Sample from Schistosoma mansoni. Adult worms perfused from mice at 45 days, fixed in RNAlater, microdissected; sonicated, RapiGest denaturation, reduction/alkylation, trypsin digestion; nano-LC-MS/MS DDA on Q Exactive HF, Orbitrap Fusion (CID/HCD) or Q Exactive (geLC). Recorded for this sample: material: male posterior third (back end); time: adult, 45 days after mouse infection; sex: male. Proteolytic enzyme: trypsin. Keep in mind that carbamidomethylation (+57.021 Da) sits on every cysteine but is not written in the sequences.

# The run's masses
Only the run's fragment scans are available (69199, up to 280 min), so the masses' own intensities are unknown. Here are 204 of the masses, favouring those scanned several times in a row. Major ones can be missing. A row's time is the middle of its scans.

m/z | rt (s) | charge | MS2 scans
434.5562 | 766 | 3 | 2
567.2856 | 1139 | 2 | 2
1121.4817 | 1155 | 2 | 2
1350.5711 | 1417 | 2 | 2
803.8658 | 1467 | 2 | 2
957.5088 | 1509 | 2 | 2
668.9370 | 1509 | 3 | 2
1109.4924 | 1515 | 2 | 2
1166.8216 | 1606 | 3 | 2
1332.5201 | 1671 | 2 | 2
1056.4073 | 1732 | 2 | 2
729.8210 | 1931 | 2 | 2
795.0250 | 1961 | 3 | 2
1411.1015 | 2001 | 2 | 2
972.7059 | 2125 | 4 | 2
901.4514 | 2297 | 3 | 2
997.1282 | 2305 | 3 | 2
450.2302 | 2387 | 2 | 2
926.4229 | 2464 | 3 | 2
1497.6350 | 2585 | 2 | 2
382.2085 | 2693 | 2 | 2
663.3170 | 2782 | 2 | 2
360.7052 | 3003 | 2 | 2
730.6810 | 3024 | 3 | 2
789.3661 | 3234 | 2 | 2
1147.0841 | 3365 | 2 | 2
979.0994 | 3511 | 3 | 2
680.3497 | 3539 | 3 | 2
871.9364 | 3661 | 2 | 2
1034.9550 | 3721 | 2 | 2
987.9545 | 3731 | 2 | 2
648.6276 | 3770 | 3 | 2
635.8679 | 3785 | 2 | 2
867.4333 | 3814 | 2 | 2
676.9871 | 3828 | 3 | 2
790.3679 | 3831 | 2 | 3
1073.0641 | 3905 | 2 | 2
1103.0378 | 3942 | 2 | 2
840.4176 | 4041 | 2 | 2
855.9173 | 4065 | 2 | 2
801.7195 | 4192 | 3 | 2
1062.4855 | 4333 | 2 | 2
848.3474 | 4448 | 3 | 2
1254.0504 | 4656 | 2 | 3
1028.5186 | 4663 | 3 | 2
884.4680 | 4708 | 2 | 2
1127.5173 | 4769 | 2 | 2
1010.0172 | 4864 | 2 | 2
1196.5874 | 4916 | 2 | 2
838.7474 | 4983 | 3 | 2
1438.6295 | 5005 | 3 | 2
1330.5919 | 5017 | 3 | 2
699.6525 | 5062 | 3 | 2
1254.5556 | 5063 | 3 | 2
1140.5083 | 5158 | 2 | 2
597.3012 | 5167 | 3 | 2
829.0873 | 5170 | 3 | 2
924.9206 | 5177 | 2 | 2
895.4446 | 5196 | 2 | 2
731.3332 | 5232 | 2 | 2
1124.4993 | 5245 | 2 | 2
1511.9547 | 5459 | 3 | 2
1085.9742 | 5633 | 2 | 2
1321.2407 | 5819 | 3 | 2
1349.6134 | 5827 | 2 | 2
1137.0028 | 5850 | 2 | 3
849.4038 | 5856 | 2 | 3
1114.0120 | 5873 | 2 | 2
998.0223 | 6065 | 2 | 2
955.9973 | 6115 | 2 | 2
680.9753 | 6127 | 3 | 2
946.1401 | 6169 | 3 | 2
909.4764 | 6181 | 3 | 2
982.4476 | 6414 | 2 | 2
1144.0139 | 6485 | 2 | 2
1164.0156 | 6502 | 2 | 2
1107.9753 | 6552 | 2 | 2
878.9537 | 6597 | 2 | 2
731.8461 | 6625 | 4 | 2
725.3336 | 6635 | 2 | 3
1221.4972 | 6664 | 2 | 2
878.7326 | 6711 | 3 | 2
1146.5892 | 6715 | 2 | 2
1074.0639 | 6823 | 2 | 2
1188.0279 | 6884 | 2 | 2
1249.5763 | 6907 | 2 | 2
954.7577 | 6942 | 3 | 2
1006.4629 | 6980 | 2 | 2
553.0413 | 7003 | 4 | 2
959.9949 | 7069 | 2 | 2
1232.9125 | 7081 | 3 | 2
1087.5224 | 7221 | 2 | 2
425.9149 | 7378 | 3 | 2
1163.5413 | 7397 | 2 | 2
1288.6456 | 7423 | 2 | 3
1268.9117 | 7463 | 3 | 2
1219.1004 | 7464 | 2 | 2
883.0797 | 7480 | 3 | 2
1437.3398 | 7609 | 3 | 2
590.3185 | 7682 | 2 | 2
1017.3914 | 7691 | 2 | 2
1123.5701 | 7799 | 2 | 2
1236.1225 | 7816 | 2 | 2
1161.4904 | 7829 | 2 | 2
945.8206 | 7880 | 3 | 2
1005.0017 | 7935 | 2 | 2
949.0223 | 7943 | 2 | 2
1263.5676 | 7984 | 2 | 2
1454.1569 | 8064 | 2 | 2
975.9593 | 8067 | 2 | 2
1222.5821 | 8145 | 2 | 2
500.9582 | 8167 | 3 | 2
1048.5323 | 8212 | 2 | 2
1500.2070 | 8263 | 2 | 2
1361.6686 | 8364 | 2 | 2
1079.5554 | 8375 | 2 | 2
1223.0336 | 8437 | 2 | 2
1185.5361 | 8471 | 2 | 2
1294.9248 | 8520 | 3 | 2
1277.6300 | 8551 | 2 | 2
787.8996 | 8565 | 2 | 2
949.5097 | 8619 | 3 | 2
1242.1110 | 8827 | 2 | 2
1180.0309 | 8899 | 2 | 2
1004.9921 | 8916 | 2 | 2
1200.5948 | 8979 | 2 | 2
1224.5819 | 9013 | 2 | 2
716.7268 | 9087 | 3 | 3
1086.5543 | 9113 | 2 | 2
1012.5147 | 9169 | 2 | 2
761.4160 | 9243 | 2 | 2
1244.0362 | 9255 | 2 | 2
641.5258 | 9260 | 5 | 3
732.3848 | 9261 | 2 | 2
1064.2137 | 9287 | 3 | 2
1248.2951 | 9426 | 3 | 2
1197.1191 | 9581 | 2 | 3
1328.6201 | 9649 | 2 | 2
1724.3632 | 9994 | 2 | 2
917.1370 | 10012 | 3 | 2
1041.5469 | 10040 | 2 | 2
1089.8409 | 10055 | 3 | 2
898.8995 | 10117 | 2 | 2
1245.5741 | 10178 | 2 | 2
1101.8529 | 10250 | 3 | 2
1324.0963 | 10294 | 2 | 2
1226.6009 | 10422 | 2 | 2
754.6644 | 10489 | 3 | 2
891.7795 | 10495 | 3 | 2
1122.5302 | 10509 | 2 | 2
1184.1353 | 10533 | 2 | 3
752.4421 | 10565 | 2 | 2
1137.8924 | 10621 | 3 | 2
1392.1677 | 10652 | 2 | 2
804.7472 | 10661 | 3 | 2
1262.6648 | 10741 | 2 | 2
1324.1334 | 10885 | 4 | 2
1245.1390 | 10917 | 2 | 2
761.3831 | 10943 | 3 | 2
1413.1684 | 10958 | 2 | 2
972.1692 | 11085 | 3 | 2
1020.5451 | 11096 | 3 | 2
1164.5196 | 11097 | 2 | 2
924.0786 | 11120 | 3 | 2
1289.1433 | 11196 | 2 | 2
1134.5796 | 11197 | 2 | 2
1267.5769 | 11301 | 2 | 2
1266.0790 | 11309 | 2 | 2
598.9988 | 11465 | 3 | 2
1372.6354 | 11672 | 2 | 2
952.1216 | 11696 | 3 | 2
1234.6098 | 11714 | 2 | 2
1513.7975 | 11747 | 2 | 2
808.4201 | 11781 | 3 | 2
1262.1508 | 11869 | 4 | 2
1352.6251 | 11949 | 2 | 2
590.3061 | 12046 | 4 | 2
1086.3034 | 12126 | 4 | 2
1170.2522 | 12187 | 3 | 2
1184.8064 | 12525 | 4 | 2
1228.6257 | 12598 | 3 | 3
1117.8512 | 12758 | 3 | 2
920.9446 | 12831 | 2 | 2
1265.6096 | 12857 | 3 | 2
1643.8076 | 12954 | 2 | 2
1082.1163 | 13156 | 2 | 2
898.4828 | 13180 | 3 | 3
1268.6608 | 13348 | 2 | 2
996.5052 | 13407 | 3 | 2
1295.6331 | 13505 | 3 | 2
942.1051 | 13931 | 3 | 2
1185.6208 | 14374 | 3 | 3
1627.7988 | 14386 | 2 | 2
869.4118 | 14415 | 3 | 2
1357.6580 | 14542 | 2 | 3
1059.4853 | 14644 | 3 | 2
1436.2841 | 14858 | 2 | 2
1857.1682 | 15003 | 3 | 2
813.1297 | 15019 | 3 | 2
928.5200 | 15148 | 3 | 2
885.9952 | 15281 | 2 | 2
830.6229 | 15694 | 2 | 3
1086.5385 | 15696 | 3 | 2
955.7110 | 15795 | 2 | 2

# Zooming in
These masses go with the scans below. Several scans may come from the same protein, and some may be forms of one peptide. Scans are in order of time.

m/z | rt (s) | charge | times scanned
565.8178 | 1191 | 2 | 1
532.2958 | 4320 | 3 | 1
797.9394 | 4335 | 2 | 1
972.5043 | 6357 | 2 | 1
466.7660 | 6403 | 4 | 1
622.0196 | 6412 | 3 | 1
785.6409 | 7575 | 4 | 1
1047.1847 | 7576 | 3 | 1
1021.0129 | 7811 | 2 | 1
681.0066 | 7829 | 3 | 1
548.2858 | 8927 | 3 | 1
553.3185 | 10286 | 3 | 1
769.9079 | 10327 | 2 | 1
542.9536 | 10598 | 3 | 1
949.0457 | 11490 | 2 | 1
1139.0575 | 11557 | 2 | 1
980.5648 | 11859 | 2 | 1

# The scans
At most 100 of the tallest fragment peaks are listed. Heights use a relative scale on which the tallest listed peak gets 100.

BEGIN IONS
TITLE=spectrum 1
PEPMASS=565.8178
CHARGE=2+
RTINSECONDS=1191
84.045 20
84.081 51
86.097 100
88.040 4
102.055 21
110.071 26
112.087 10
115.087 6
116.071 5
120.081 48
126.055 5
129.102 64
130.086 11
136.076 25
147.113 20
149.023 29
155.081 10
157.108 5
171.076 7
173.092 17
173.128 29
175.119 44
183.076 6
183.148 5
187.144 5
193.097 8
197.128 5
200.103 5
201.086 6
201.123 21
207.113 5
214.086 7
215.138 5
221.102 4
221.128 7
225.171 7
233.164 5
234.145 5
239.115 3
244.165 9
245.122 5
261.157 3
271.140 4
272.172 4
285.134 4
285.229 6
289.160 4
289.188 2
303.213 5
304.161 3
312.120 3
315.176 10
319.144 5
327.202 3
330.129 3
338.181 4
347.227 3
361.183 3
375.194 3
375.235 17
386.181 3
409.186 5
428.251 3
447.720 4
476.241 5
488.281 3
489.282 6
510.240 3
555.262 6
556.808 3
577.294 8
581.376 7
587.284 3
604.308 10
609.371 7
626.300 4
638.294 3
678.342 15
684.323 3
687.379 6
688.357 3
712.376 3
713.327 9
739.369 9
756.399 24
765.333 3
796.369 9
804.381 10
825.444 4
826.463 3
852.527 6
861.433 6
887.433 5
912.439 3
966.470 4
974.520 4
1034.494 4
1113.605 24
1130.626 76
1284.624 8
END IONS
Assigned peaks: {"y1": 175.119, "y3": 375.235, "y8": 861.433, "y9": 974.520, "b7": 756.399, "y1-H2O": 157.108, "y2-NH3": 245.122, "b7-NH3": 739.369, "parent-H2O^2": 556.808, "parent": 1130.626, "imm. Q-NH3": 84.045, "imm. L/I": 86.097, "imm. D": 88.040, "imm. R-NH3": 112.087}
Peptide call: RIAQATDISR, very likely, 90%
Protein: Dolichyl-diphosphooligosaccharide--protein glycosyltransferase subunit 2 (G4LWX4)

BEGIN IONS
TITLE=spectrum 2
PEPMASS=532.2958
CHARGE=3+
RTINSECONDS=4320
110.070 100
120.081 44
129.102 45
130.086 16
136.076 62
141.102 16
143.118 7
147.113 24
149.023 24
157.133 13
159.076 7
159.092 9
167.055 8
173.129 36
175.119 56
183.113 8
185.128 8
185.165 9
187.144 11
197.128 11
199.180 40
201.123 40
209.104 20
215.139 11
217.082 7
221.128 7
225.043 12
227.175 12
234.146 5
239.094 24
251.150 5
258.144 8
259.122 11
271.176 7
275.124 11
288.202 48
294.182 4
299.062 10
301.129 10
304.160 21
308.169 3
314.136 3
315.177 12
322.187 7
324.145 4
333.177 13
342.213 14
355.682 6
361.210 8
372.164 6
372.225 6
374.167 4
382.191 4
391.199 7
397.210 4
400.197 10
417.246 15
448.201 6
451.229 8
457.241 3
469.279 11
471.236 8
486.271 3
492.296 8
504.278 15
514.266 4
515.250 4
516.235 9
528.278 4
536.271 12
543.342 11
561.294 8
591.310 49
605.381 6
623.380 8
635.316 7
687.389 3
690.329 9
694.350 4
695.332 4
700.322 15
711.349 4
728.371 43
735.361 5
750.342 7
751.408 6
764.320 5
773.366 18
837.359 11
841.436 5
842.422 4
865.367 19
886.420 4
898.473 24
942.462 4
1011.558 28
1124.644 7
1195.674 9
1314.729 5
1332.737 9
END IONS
Assigned peaks: {"y1": 175.119, "y2": 304.160, "y4": 504.278, "y5": 591.310, "y6": 728.371, "y8": 898.473, "y9": 1011.558, "y10": 1124.644, "y11": 1195.674, "y12": 1332.737, "b3": 400.197, "b4": 471.236, "y3-NH3": 374.167, "y4-H2O": 486.271, "y6-NH3": 711.349, "y6-H2O^2": 355.682, "y12-H2O": 1314.729, "b3-H2O": 382.191, "int GIH": 308.169, "int HAI": 322.187, "int YHA": 372.164, "imm. H": 110.070, "imm. Y": 136.076}
Peptide call: VYHAILGIHSLSER, near certain, 99%
Protein: Dolichyl-diphosphooligosaccharide--protein glycosyltransferase subunit 2 (G4LWX4)

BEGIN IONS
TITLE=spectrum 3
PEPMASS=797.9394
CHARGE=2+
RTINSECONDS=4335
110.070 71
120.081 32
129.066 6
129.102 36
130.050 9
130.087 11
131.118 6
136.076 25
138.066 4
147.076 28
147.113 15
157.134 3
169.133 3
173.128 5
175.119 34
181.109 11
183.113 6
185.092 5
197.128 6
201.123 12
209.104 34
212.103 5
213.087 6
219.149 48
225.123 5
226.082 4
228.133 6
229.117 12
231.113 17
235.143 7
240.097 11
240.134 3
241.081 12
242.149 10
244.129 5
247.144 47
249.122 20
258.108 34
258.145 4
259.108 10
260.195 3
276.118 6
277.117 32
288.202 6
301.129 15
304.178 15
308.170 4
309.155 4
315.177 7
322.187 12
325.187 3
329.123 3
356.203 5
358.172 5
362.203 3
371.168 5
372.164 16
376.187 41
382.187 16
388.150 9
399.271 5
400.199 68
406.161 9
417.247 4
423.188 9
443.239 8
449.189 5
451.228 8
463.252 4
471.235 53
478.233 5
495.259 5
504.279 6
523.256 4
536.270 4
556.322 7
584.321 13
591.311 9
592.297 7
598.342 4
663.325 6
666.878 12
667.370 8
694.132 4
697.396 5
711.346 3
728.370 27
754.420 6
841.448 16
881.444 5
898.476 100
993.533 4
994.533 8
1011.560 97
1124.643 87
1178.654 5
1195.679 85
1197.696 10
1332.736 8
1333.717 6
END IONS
The same neutral mass as scan 2, at another charge and at about the same time. Recurring here: scan 2's y4, y5, y6, y8, y9, y10, y11 and y12.
Assigned peaks: {"y1": 175.119, "y4": 504.279, "y5": 591.311, "y6": 728.370, "y7": 841.448, "y8": 898.476, "y9": 1011.560, "y10": 1124.643, "y11": 1195.679, "y11^2": 598.342, "y12": 1332.736, "y12^2": 666.878, "b3": 400.199, "b4": 471.235, "b5": 584.321, "b6": 697.396, "b7": 754.420, "y6-NH3": 711.346, "y8-NH3": 881.444, "y9-NH3": 994.533, "y11-NH3": 1178.654, "b3-H2O": 382.187, "a2": 235.143, "a4": 443.239, "a5": 556.322, "int SL-CO": 173.128, "int HA-CO": 181.109, "int SL-H2O": 183.113, "int SL": 201.123, "int HA": 209.104, "int YH": 301.129, "int GIH": 308.170, "int HAI": 322.187, "int YHA": 372.164, "imm. H": 110.070, "imm. Y": 136.076}
Peptide call: VYHAILGIHSLSER, near certain, 99%
Protein: Dolichyl-diphosphooligosaccharide--protein glycosyltransferase subunit 2 (G4LWX4)

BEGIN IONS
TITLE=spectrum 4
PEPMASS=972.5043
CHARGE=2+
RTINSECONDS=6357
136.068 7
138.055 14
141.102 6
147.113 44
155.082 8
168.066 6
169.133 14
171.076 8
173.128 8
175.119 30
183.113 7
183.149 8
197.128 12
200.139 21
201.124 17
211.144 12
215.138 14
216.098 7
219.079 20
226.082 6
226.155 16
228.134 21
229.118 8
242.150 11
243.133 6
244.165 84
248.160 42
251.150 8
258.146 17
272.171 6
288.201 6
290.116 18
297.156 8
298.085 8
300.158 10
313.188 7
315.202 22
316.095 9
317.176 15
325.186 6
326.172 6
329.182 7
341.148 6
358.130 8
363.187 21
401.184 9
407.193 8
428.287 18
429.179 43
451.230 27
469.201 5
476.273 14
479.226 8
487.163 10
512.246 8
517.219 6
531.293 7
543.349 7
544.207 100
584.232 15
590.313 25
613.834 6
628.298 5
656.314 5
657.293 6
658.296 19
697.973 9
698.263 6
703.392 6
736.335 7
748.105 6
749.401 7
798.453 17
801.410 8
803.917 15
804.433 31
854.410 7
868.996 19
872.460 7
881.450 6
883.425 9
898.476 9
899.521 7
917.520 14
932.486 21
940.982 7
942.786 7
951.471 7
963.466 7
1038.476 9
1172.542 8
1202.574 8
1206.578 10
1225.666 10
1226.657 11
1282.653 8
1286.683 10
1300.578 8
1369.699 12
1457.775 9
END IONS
Assigned peaks: {"y1": 147.113, "y2": 248.160, "y3": 363.187, "y4": 476.273, "y5": 590.313, "y6": 703.392, "y7": 804.433, "y8": 917.520, "y13": 1457.775, "y8-H2O": 899.521, "b2-H2O": 226.082, "b4-H2O": 469.201, "b5-NH3": 584.232, "b6-NH3": 698.263, "a2": 216.098}
Peptide call: QDDKNNALQLTLNLDTK, near certain, 99%
Protein: Dolichyl-diphosphooligosaccharide--protein glycosyltransferase subunit 2 (G4LWX4)

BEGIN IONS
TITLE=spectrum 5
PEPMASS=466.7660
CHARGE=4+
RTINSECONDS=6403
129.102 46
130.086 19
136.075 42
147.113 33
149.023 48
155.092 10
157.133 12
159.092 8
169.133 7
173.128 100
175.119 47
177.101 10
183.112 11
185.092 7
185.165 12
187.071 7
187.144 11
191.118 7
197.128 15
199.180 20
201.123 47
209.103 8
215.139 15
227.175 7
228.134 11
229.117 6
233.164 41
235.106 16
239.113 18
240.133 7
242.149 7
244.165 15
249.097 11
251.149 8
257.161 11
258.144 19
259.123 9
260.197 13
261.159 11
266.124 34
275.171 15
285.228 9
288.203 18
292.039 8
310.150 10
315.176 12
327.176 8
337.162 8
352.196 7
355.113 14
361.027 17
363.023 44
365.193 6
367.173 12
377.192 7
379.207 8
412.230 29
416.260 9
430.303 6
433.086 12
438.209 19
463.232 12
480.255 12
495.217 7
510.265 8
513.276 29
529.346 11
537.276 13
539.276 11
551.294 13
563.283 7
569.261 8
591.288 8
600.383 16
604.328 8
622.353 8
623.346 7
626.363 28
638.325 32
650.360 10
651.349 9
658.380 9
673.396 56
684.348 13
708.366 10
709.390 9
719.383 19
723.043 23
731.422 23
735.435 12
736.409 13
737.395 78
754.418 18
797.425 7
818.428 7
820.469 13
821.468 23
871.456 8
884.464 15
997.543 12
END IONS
Assigned peaks: {"y1": 147.113, "y2": 275.171, "y3": 412.230, "y4": 513.276, "y5": 626.363, "y6": 754.418, "b2": 201.123, "b6": 623.346, "b9": 997.543, "y1-H2O": 129.102, "y1-NH3": 130.086, "y2-H2O": 257.161, "y2-NH3": 258.144, "y6-H2O": 736.409, "y6-NH3": 737.395, "b2-H2O": 183.112, "a2": 173.128, "int TAH": 310.150, "int AHQ": 337.162, "int LTH": 352.196, "int HQV": 365.193, "int THQ": 367.173, "int TAHQ": 438.209, "int QLTH": 480.255}
Peptide call: ISLTAHQVFIQLTHQK, near certain, 99%
Protein: Dolichyl-diphosphooligosaccharide--protein glycosyltransferase subunit 2 (G4LWX4)

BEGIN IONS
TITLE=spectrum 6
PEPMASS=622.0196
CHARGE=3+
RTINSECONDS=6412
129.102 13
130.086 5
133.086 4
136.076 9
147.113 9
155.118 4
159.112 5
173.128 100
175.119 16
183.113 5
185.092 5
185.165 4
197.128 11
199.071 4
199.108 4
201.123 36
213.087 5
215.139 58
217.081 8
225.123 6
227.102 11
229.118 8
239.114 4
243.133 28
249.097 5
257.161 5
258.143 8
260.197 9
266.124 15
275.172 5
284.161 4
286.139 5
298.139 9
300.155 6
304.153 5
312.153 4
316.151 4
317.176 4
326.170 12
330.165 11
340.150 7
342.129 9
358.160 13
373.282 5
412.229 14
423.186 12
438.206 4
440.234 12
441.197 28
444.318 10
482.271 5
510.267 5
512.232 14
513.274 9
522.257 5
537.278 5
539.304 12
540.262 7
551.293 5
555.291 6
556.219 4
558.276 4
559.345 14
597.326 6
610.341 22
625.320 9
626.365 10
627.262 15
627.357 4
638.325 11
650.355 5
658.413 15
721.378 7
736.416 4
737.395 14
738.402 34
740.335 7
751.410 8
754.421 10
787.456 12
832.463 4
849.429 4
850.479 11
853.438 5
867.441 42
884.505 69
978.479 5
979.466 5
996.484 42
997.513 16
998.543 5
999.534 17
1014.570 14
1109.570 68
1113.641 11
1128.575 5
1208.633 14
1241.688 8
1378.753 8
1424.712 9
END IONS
The same neutral mass as scan 5, at another charge and at about the same time. The peaks in common include scan 5's b2, y1, y2, y3, y4, y5 and y6.
Assigned peaks: {"y1": 147.113, "y2": 275.172, "y3": 412.229, "y4": 513.274, "y5": 626.365, "y6": 754.421, "y8": 1014.570, "y9": 1113.641, "y10": 1241.688, "y11": 1378.753, "y14^2": 832.463, "b2": 201.123, "b7": 751.410, "b8": 850.479, "y1-H2O": 129.102, "y1-NH3": 130.086, "y2-H2O": 257.161, "y2-NH3": 258.143, "y6-H2O": 736.416, "y6-NH3": 737.395, "b2-H2O": 183.113, "a2": 173.128, "int TAHQ": 438.206}
Peptide call: ISLTAHQVFIQLTHQK, near certain, 99%
Protein: Dolichyl-diphosphooligosaccharide--protein glycosyltransferase subunit 2 (G4LWX4)
Looks chimeric with: TVELDTVLEEQAVQHR, 3+, precursor 622.99. Ions: y1 175.119, b3 330.165, y3 440.234, y4 539.304, b5 558.276, y5 610.341, y6 738.402, y7 867.441, y8 996.484, y9 1109.570, y10 1208.633, y12 1424.712

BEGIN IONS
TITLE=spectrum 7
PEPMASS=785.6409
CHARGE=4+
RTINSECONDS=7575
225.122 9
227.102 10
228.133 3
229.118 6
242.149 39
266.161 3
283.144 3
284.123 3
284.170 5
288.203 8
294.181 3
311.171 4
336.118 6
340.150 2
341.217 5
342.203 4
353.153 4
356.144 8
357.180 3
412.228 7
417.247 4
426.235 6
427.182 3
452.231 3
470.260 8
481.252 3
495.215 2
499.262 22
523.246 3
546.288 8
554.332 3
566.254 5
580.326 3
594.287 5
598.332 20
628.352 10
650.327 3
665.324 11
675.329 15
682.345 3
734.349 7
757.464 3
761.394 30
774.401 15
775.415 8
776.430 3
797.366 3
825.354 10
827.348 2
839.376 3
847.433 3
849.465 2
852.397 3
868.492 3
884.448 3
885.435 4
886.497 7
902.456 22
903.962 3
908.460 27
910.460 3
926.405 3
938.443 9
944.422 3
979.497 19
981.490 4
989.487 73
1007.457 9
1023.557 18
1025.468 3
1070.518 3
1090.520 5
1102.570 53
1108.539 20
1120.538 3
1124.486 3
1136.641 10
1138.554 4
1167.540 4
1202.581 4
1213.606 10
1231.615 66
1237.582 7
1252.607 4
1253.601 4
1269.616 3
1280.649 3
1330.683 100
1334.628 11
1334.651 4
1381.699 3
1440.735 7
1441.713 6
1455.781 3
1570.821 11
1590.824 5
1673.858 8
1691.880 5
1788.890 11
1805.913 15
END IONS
Assigned peaks: {"y2": 284.170, "y4": 412.228, "y5": 499.262, "y6": 598.332, "y7": 761.394, "y8": 908.460, "y9": 979.497, "y10": 1108.539, "y11": 1237.582, "y12": 1334.628, "b3": 311.171, "b5": 523.246, "b6": 594.287, "b7": 665.324, "b8": 825.354, "b9": 938.443, "b10": 1025.468, "b11": 1138.554, "b12": 1252.607, "b15": 1590.824, "b16": 1691.880, "b17": 1805.913, "y2-H2O": 266.161, "y5-H2O": 481.252, "y6-H2O": 580.326, "y10-H2O": 1090.520, "b10-H2O": 1007.457, "b11-H2O": 1120.538, "b13-NH3^2": 682.345, "b16-H2O": 1673.858, "b17-NH3": 1788.890, "int PDA": 284.123, "int SAGH": 353.153, "int PEE": 356.144, "int PITN": 426.235, "int PEEA": 427.182, "int PNPDA": 495.215, "int PNPDAA": 566.254, "b12 M+1": 1253.601}
Peptide call: VPNPDAACLSLNKPITNPEEAFYVSAGHK, near certain, 99%
Protein: Dolichyl-diphosphooligosaccharide--protein glycosyltransferase subunit 2 (G4LWX4)
Looks chimeric with: LQVELSQVEEEIR, 2+, precursor 786.42. Ions: b2 242.149, y2 288.203, b3 341.217, y3 417.247, b4 470.260, y4 546.288, y5 675.329, y6 774.401, y7 902.456, y8 989.487, y9 1102.570, y10 1231.615, y11 1330.683

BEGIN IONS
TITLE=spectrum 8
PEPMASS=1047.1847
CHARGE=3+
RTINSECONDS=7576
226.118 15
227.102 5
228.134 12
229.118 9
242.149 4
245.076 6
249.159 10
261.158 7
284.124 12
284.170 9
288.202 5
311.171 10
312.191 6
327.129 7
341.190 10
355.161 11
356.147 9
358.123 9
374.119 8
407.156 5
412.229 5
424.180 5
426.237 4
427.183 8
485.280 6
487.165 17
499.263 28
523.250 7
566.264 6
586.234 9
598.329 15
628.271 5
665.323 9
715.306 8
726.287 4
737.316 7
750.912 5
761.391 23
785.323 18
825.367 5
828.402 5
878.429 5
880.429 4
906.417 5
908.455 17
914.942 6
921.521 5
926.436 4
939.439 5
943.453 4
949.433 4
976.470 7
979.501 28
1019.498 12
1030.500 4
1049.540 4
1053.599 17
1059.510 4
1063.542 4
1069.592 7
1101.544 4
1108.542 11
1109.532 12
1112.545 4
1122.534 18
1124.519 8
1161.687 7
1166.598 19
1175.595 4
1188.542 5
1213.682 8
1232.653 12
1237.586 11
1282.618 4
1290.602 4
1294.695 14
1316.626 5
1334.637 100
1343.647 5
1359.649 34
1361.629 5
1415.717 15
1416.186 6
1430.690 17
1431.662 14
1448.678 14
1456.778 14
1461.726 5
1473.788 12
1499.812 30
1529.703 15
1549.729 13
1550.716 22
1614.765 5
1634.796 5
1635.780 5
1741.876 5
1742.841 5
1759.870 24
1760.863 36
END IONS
The same neutral mass as scan 7, in a different charge state and at about the same time. Recurring here: scan 7's y5, y6, y7, y8, y9, y10, y11 and y12.
Assigned peaks: {"y2": 284.170, "y3": 341.190, "y4": 412.229, "y5": 499.263, "y6": 598.329, "y7": 761.391, "y8": 908.455, "y9": 979.501, "y10": 1108.542, "y11": 1237.586, "y12": 1334.637, "y13": 1448.678, "y14": 1549.729, "y16": 1759.870, "y16^2": 880.429, "y20^2": 1101.544, "b3": 311.171, "b5": 523.250, "b7": 665.323, "b8": 825.367, "y12-H2O": 1316.626, "y13-H2O": 1430.690, "y13-NH3": 1431.662, "y16-H2O": 1741.876, "y16-NH3": 1742.841, "y19-NH3^2": 1049.540, "int PDA": 284.124, "int PIT": 312.191, "int NPD": 327.129, "int PDAA": 355.161, "int PEE": 356.147, "int PNPD": 424.180, "int PITN": 426.237, "int PEEA": 427.183, "int PDAACL": 628.271, "int PEEAFY": 737.316, "y16 M+1": 1760.863}
Peptide call: VPNPDAACLSLNKPITNPEEAFYVSAGHK, near certain, 99%
Protein: Dolichyl-diphosphooligosaccharide--protein glycosyltransferase subunit 2 (G4LWX4)

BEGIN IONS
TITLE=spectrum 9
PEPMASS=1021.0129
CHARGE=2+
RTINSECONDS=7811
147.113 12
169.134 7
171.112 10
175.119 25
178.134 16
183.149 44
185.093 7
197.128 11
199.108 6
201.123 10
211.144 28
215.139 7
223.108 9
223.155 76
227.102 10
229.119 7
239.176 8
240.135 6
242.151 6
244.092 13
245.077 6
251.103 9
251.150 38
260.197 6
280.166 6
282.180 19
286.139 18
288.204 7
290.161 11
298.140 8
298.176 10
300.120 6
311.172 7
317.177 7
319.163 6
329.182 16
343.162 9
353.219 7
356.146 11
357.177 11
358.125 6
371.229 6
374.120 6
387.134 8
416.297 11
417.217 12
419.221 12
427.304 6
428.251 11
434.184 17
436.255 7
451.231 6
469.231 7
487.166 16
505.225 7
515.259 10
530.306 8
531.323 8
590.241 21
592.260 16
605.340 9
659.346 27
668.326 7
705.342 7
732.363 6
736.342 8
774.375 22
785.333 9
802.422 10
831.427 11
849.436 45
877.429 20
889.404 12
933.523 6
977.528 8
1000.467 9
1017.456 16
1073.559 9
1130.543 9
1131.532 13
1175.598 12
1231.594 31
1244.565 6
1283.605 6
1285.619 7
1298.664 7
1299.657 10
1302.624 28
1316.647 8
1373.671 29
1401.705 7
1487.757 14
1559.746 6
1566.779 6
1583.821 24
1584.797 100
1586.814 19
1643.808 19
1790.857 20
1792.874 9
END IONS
Assigned peaks: {"y1": 147.113, "y2": 260.197, "y7": 849.436, "y8": 977.528, "y14": 1790.857, "b2": 251.150, "y3-H2O": 371.229, "y7-H2O": 831.427, "b3-H2O": 419.221, "b6-H2O": 736.342, "a2": 223.155}
Peptide call: HIWTDTYFKPSEFEIK, very likely, 90%
Protein: Dolichyl-diphosphooligosaccharide--protein glycosyltransferase subunit 2 (G4LWX4)

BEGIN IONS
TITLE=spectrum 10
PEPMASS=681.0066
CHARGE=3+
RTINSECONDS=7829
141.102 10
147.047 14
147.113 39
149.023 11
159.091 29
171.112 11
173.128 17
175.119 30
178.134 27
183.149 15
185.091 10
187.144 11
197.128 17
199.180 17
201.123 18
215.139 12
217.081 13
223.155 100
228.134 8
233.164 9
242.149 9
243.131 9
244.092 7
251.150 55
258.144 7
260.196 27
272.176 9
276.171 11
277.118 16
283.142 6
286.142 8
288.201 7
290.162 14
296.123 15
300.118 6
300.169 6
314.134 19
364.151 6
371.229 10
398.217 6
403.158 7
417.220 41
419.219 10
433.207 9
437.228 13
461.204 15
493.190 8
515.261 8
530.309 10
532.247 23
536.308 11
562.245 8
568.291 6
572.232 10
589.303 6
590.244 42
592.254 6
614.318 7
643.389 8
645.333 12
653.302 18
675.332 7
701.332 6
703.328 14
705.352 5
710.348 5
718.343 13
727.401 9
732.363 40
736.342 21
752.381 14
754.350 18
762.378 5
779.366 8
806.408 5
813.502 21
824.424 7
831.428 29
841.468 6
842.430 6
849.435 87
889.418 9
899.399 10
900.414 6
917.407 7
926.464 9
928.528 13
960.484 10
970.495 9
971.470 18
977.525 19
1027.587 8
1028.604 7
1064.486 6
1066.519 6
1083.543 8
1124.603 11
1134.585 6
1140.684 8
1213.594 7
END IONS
The same neutral mass as scan 9, in a different charge state and at about the same time. Shared peaks include scan 9's b2, y1, y2, y7 and y8.
Assigned peaks: {"y1": 147.113, "y2": 260.196, "y4": 536.308, "y6": 752.381, "y7": 849.435, "y8": 977.525, "y9": 1124.603, "b2": 251.150, "b3": 437.228, "b5": 653.302, "b6": 754.350, "b7": 917.407, "b8": 1064.486, "y3-H2O": 371.229, "y7-H2O": 831.428, "b3-H2O": 419.219, "b6-H2O": 736.342, "b7-H2O": 899.399, "a2": 223.155, "a7": 889.418, "parent-NH3^3": 675.332, "int PSE-H2O": 296.123, "int PSE": 314.134, "int SEF": 364.151, "int WTD": 403.158, "int PSEF": 461.204, "int SEFE": 493.190, "int PSEFE": 590.244, "int PSEFEI": 703.328, "imm. W": 159.091}
Peptide call: HIWTDTYFKPSEFEIK, near certain, 99%
Protein: Dolichyl-diphosphooligosaccharide--protein glycosyltransferase subunit 2 (G4LWX4)

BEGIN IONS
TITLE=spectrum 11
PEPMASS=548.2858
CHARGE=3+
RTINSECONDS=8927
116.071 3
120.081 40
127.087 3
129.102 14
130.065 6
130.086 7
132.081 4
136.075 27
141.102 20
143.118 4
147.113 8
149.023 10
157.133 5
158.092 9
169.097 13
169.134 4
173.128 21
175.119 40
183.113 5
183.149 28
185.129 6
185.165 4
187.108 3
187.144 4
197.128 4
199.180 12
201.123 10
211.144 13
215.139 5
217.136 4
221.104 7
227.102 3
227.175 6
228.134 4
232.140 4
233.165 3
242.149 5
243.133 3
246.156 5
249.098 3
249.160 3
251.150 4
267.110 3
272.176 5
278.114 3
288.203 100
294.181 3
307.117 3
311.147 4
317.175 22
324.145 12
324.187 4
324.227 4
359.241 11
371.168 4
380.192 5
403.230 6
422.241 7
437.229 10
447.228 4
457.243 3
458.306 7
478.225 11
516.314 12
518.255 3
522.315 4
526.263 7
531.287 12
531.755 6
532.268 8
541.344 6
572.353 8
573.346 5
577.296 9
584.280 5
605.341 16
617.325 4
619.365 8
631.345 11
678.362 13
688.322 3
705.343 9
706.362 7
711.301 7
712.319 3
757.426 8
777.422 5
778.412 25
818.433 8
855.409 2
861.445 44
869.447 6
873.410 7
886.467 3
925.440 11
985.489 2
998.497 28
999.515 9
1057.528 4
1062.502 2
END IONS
Assigned peaks: {"y1": 175.119, "y2": 288.203, "y3": 403.230, "y4": 516.314, "y5": 631.345, "y6": 778.412, "y7": 925.440, "y8": 1062.502, "y8^2": 531.755, "b2": 169.097, "y1-NH3": 158.092, "y7-CH4SO": 861.445, "a2": 141.102, "int PIL": 324.227, "int LWH": 437.229, "imm. F": 120.081}
Peptide call: APILWHM[Oxidation]FDLDLR, near certain, 99%
Protein: Dolichyl-diphosphooligosaccharide--protein glycosyltransferase subunit 2 (G4LWX4)

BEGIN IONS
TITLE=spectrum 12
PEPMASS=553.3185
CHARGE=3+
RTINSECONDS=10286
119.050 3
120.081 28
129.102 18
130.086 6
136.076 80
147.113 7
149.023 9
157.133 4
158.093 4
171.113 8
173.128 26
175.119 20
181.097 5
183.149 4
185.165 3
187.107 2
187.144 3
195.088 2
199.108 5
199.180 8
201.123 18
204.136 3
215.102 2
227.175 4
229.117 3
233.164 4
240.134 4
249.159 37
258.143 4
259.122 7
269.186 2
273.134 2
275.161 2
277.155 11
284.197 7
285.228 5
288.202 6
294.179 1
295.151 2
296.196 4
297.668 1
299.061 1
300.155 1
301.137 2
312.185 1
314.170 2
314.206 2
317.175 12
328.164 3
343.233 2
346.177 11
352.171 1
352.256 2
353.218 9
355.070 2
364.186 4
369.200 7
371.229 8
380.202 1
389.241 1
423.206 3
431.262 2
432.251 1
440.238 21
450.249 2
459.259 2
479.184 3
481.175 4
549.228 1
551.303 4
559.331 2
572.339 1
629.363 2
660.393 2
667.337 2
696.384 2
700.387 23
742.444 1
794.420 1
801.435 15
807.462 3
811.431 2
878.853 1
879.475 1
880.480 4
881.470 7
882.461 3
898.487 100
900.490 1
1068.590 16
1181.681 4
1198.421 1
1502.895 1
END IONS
Assigned peaks: {"y1": 175.119, "y3": 369.200, "y4": 440.238, "y6": 700.387, "y7": 801.435, "y8": 898.487, "y10": 1068.590, "y11": 1181.681, "b2": 277.155, "b3": 364.186, "y1-NH3": 158.093, "y2-NH3": 295.151, "y3-NH3": 352.171, "y4-NH3": 423.206, "y8-H2O": 880.480, "y8-NH3": 881.470, "b3-H2O": 346.177, "b4-H2O": 459.259, "b5-H2O": 572.339, "b6-H2O": 629.363, "b7-H2O": 742.444, "a2": 249.159, "int LG": 171.113, "int LS-CO": 173.128, "int PT-H2O": 181.097, "int GH": 195.088, "int PT": 199.108, "int IL-CO": 199.180, "int LS": 201.123, "int IL": 227.175, "int ILG": 284.197, "int LSI-H2O": 296.196, "int LSI": 314.206, "int SILG": 371.229, "imm. F": 120.081, "imm. Y": 136.076}
Peptide call: YLSILGLPTFLAGHR, near certain, 99%
Protein: Dolichyl-diphosphooligosaccharide--protein glycosyltransferase subunit 2 (G4LWX4)

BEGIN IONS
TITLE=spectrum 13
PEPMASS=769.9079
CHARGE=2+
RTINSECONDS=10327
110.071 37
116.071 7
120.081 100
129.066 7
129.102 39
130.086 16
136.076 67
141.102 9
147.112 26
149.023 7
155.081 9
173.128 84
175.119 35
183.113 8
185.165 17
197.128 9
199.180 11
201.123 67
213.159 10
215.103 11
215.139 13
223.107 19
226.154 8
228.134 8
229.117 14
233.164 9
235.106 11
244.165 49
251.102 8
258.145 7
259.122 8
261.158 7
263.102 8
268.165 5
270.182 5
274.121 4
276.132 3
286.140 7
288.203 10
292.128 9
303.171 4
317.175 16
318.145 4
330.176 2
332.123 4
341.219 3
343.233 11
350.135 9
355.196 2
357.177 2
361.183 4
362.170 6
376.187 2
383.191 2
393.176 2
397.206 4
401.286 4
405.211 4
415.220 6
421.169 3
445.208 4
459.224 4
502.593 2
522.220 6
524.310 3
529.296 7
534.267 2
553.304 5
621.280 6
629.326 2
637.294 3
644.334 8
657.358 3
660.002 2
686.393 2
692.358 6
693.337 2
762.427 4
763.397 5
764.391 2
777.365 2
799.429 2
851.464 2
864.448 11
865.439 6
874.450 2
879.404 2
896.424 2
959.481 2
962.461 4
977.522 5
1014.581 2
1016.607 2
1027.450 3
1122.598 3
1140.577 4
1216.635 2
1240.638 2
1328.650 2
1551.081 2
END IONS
Assigned peaks: {"y1": 147.112, "y2": 244.165, "y3": 343.233, "y5": 529.296, "y6": 692.358, "y7": 763.397, "y8": 864.448, "y9": 977.522, "b2": 201.123, "b4": 415.220, "y1-H2O": 129.102, "y1-NH3": 130.086, "y2-H2O": 226.154, "b2-H2O": 183.113, "b4-H2O": 397.206, "b6-H2O": 657.358, "a2": 173.128, "int IV-CO": 185.165, "int VP": 197.128, "int IV": 213.159, "int VD": 215.103, "int LT": 215.139, "int EV": 229.117, "int FL-CO": 233.164, "int AY": 235.106, "int FL": 261.158, "int DF": 263.102, "int GEV": 286.140, "int AYG": 292.128, "int YGE-H2O": 332.123, "int YGE": 350.135, "int VDF": 362.170, "int DFL": 376.187, "int GEVP": 383.191, "int TAYG": 393.176, "int AYGE": 421.169, "imm. F": 120.081, "imm. Y": 136.076}
Peptide call: SIVDFLTAYGEVPK, near certain, 99%
Protein: Dolichyl-diphosphooligosaccharide--protein glycosyltransferase subunit 2 (G4LWX4)

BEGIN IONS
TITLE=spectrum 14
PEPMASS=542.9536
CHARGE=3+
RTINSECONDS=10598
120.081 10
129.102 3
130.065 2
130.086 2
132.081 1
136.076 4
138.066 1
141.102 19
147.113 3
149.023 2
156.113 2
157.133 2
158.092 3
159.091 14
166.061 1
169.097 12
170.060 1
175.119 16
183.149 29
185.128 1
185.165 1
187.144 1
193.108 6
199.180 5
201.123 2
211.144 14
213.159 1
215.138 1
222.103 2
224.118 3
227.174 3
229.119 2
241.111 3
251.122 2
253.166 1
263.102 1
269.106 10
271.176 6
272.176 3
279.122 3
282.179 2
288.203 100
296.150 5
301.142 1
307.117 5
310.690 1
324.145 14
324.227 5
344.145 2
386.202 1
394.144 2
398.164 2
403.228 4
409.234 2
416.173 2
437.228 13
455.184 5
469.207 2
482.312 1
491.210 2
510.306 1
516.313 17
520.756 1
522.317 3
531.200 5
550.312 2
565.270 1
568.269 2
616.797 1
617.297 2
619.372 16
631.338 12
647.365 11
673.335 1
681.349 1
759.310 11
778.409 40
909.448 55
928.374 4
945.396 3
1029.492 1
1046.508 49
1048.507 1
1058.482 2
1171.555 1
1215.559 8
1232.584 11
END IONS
Relative to scan 11, this peptide measures about 16.00 Da lighter. Recurring here: that scan's b2, y1, y2, y3, y4, y5 and y6. Shifted by that mass: scan 11's y7 to 909.448, y8 to 1046.508.
Assigned peaks: {"y1": 175.119, "y2": 288.203, "y3": 403.228, "y4": 516.313, "y5": 631.338, "y6": 778.409, "y7": 909.448, "y8": 1046.508, "y9": 1232.584, "y9^2": 616.797, "y10^2": 673.335, "b2": 169.097, "b3": 282.179, "y1-NH3": 158.092, "y2-NH3": 271.176, "y3-NH3": 386.202, "y9-NH3": 1215.559, "a2": 141.102, "int PI-CO": 183.149, "int IL-CO": 199.180, "int DL-CO": 201.123, "int PI": 211.144, "int IL": 227.174, "int DL": 229.119, "int HM-CO": 241.111, "int FD": 263.102, "int HM": 269.106, "int WH-CO": 296.150, "int WH": 324.145, "int PIL": 324.227, "int DLD": 344.145, "int MFD": 394.144, "int HMF": 416.173, "int LWH": 437.228, "int WHM": 455.184, "int FDLD": 491.210, "int PILW": 510.306, "int HMFD": 531.200, "int ILWH": 550.312, "int LWHM": 568.269, "int PILWH": 647.365, "imm. F": 120.081, "imm. W": 159.091}
Peptide call: APILWHMFDLDLR, near certain, 99%
Protein: Dolichyl-diphosphooligosaccharide--protein glycosyltransferase subunit 2 (G4LWX4)

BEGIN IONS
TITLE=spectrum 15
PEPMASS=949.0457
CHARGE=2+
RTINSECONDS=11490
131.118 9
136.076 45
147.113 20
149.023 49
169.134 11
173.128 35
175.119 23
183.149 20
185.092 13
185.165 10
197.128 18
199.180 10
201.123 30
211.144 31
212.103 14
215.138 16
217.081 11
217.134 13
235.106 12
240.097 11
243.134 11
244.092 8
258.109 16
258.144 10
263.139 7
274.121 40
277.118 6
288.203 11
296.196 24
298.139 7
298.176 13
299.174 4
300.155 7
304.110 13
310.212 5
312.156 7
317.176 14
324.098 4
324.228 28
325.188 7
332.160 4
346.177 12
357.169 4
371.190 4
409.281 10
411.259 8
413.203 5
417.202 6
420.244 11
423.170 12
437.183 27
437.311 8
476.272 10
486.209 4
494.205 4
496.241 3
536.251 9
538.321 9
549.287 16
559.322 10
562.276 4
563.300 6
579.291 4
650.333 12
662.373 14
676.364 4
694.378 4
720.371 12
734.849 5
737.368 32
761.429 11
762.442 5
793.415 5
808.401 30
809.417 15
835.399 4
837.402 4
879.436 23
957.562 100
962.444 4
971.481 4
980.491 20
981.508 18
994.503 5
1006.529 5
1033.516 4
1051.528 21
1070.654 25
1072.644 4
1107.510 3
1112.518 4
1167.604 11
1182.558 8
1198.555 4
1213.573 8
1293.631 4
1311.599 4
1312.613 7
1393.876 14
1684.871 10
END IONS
Assigned peaks: {"y1": 147.113, "y4": 420.244, "y5": 549.287, "y6": 662.373, "y7": 761.429, "y9": 957.562, "y10": 1070.654, "y13": 1393.876, "b2": 201.123, "b4": 417.202, "a2": 173.128, "int PVV": 296.196, "int SPL": 298.176, "int LPV": 310.212, "int PLL": 324.228, "int LPVV": 409.281, "int SPLL": 411.259, "int DSPL": 413.203, "int PLLL": 437.311, "int PVVIE": 538.321}
Peptide call: SLTDSPLLLPVVIESSVK, near certain, 99%
Protein: Dolichyl-diphosphooligosaccharide--protein glycosyltransferase subunit 2 (G4LWX4)

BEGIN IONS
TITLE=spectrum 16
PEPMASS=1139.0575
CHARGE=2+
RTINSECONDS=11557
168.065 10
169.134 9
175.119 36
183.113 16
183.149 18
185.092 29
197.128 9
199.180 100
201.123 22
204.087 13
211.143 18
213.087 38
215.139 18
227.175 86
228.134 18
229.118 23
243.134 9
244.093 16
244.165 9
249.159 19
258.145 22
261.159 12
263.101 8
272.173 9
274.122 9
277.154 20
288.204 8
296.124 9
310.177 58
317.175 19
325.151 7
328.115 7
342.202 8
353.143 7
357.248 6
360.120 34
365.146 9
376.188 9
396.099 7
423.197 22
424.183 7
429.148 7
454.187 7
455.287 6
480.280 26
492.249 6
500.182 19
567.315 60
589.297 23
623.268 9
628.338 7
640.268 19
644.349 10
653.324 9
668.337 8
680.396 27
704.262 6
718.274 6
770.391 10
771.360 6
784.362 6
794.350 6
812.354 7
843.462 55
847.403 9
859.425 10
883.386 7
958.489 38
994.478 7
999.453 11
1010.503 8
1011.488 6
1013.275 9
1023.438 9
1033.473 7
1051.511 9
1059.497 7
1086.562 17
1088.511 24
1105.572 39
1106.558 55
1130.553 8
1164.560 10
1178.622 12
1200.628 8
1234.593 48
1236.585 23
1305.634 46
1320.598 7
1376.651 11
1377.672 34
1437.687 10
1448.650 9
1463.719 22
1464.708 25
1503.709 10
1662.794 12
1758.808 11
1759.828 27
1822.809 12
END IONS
Assigned peaks: {"y2": 310.177, "y4": 480.280, "y5": 567.315, "y6": 680.396, "y7": 843.462, "y8": 958.489, "y9": 1105.572, "y10": 1234.593, "y11": 1305.634, "y11^2": 653.324, "y12": 1376.651, "y13": 1463.719, "y16": 1822.809, "b2": 227.175, "b4": 455.287, "y9-NH3": 1088.511, "a2": 199.180, "parent-NH3^2": 1130.553, "int LSG": 258.145, "int DPD": 328.115, "int LLD": 342.202, "int PDM[Oxidation]": 360.120}
Peptide call: LLLDPDM[Oxidation]SAAEFDYLSGIYK, near certain, 99%
Protein: Dolichyl-diphosphooligosaccharide--protein glycosyltransferase subunit 2 (G4LWX4)

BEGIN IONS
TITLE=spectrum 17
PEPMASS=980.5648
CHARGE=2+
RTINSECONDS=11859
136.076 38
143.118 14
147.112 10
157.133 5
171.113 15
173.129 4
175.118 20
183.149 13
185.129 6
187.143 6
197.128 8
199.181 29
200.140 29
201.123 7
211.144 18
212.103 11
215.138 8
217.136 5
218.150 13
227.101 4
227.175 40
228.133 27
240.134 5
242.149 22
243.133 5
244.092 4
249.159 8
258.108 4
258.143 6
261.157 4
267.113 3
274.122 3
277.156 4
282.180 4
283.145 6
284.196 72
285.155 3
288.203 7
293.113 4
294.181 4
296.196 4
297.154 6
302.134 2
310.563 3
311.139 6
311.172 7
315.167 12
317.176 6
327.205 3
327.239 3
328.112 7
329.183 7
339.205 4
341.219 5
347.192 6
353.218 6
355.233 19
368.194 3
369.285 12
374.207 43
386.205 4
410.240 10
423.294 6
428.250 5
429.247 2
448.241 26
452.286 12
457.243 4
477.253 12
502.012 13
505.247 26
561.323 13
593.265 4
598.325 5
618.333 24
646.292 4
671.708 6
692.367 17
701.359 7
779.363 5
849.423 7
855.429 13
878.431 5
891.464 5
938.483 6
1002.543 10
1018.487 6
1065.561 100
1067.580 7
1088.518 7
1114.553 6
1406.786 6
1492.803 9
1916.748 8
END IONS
Assigned peaks: {"y1": 147.112, "y2": 218.150, "y3": 347.192, "y4": 448.241, "y5": 561.323, "y6": 692.367, "y7": 855.429, "y9": 1065.561, "y13": 1492.803, "b2": 227.175, "b3": 284.196, "y2-H2O": 200.140, "y2-NH3": 201.123, "y3-H2O": 329.183, "a2": 199.181, "int ASV-H2O": 240.134, "int GIA": 242.149, "int ASV": 258.143, "int SVQ-H2O": 297.154, "int TEA": 302.134, "int SVQ": 315.167, "int QIP": 339.205, "int VQI": 341.219, "int LGIA": 355.233, "int PLY": 374.207, "int ASVQ": 386.205, "int SVQI": 428.250, "int QIPL": 452.286, "int PLYM": 505.247, "int PLYMI": 618.333, "imm. Y": 136.076}
Peptide call: LLGIASVQIPLYMITEAK, near certain, 98%
Protein: Dolichyl-diphosphooligosaccharide--protein glycosyltransferase subunit 2 (G4LWX4)

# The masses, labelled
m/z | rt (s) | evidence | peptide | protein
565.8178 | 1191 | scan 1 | RIAQATDISR | Dolichyl-diphosphooligosaccharide--protein glycosyltransferase subunit 2 (G4LWX4)
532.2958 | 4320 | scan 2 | VYHAILGIHSLSER | Dolichyl-diphosphooligosaccharide--protein glycosyltransferase subunit 2 (G4LWX4)
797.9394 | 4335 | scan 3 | VYHAILGIHSLSER | Dolichyl-diphosphooligosaccharide--protein glycosyltransferase subunit 2 (G4LWX4)
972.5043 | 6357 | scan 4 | QDDKNNALQLTLNLDTK | Dolichyl-diphosphooligosaccharide--protein glycosyltransferase subunit 2 (G4LWX4)
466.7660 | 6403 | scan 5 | ISLTAHQVFIQLTHQK | Dolichyl-diphosphooligosaccharide--protein glycosyltransferase subunit 2 (G4LWX4)
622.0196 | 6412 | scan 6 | ISLTAHQVFIQLTHQK | Dolichyl-diphosphooligosaccharide--protein glycosyltransferase subunit 2 (G4LWX4)
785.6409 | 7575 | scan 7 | VPNPDAACLSLNKPITNPEEAFYVSAGHK | Dolichyl-diphosphooligosaccharide--protein glycosyltransferase subunit 2 (G4LWX4)
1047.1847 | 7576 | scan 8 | VPNPDAACLSLNKPITNPEEAFYVSAGHK | Dolichyl-diphosphooligosaccharide--protein glycosyltransferase subunit 2 (G4LWX4)
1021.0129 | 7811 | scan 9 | HIWTDTYFKPSEFEIK | Dolichyl-diphosphooligosaccharide--protein glycosyltransferase subunit 2 (G4LWX4)
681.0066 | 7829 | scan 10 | HIWTDTYFKPSEFEIK | Dolichyl-diphosphooligosaccharide--protein glycosyltransferase subunit 2 (G4LWX4)
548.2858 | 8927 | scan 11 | APILWHM[Oxidation]FDLDLR | Dolichyl-diphosphooligosaccharide--protein glycosyltransferase subunit 2 (G4LWX4)
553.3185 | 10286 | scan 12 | YLSILGLPTFLAGHR | Dolichyl-diphosphooligosaccharide--protein glycosyltransferase subunit 2 (G4LWX4)
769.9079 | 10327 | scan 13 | SIVDFLTAYGEVPK | Dolichyl-diphosphooligosaccharide--protein glycosyltransferase subunit 2 (G4LWX4)
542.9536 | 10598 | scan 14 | APILWHMFDLDLR | Dolichyl-diphosphooligosaccharide--protein glycosyltransferase subunit 2 (G4LWX4)
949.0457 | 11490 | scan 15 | SLTDSPLLLPVVIESSVK | Dolichyl-diphosphooligosaccharide--protein glycosyltransferase subunit 2 (G4LWX4)
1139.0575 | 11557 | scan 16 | LLLDPDM[Oxidation]SAAEFDYLSGIYK | Dolichyl-diphosphooligosaccharide--protein glycosyltransferase subunit 2 (G4LWX4)
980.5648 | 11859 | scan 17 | LLGIASVQIPLYMITEAK | Dolichyl-diphosphooligosaccharide--protein glycosyltransferase subunit 2 (G4LWX4)

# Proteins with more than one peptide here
- Scans 1, 2, 3, 4, 5, 6, 7, 8, 9, 10, 11, 12, 13, 14, 15, 16 and 17: 12 peptides of Dolichyl-diphosphooligosaccharide--protein glycosyltransferase subunit 2 (G4LWX4). These scans cover residues 58-100, 221-234, 268-285, 313-328, 355-371, 396-413, 470-485, 510-529, 541-553, 565-574 and 683-697 of its 721 residues.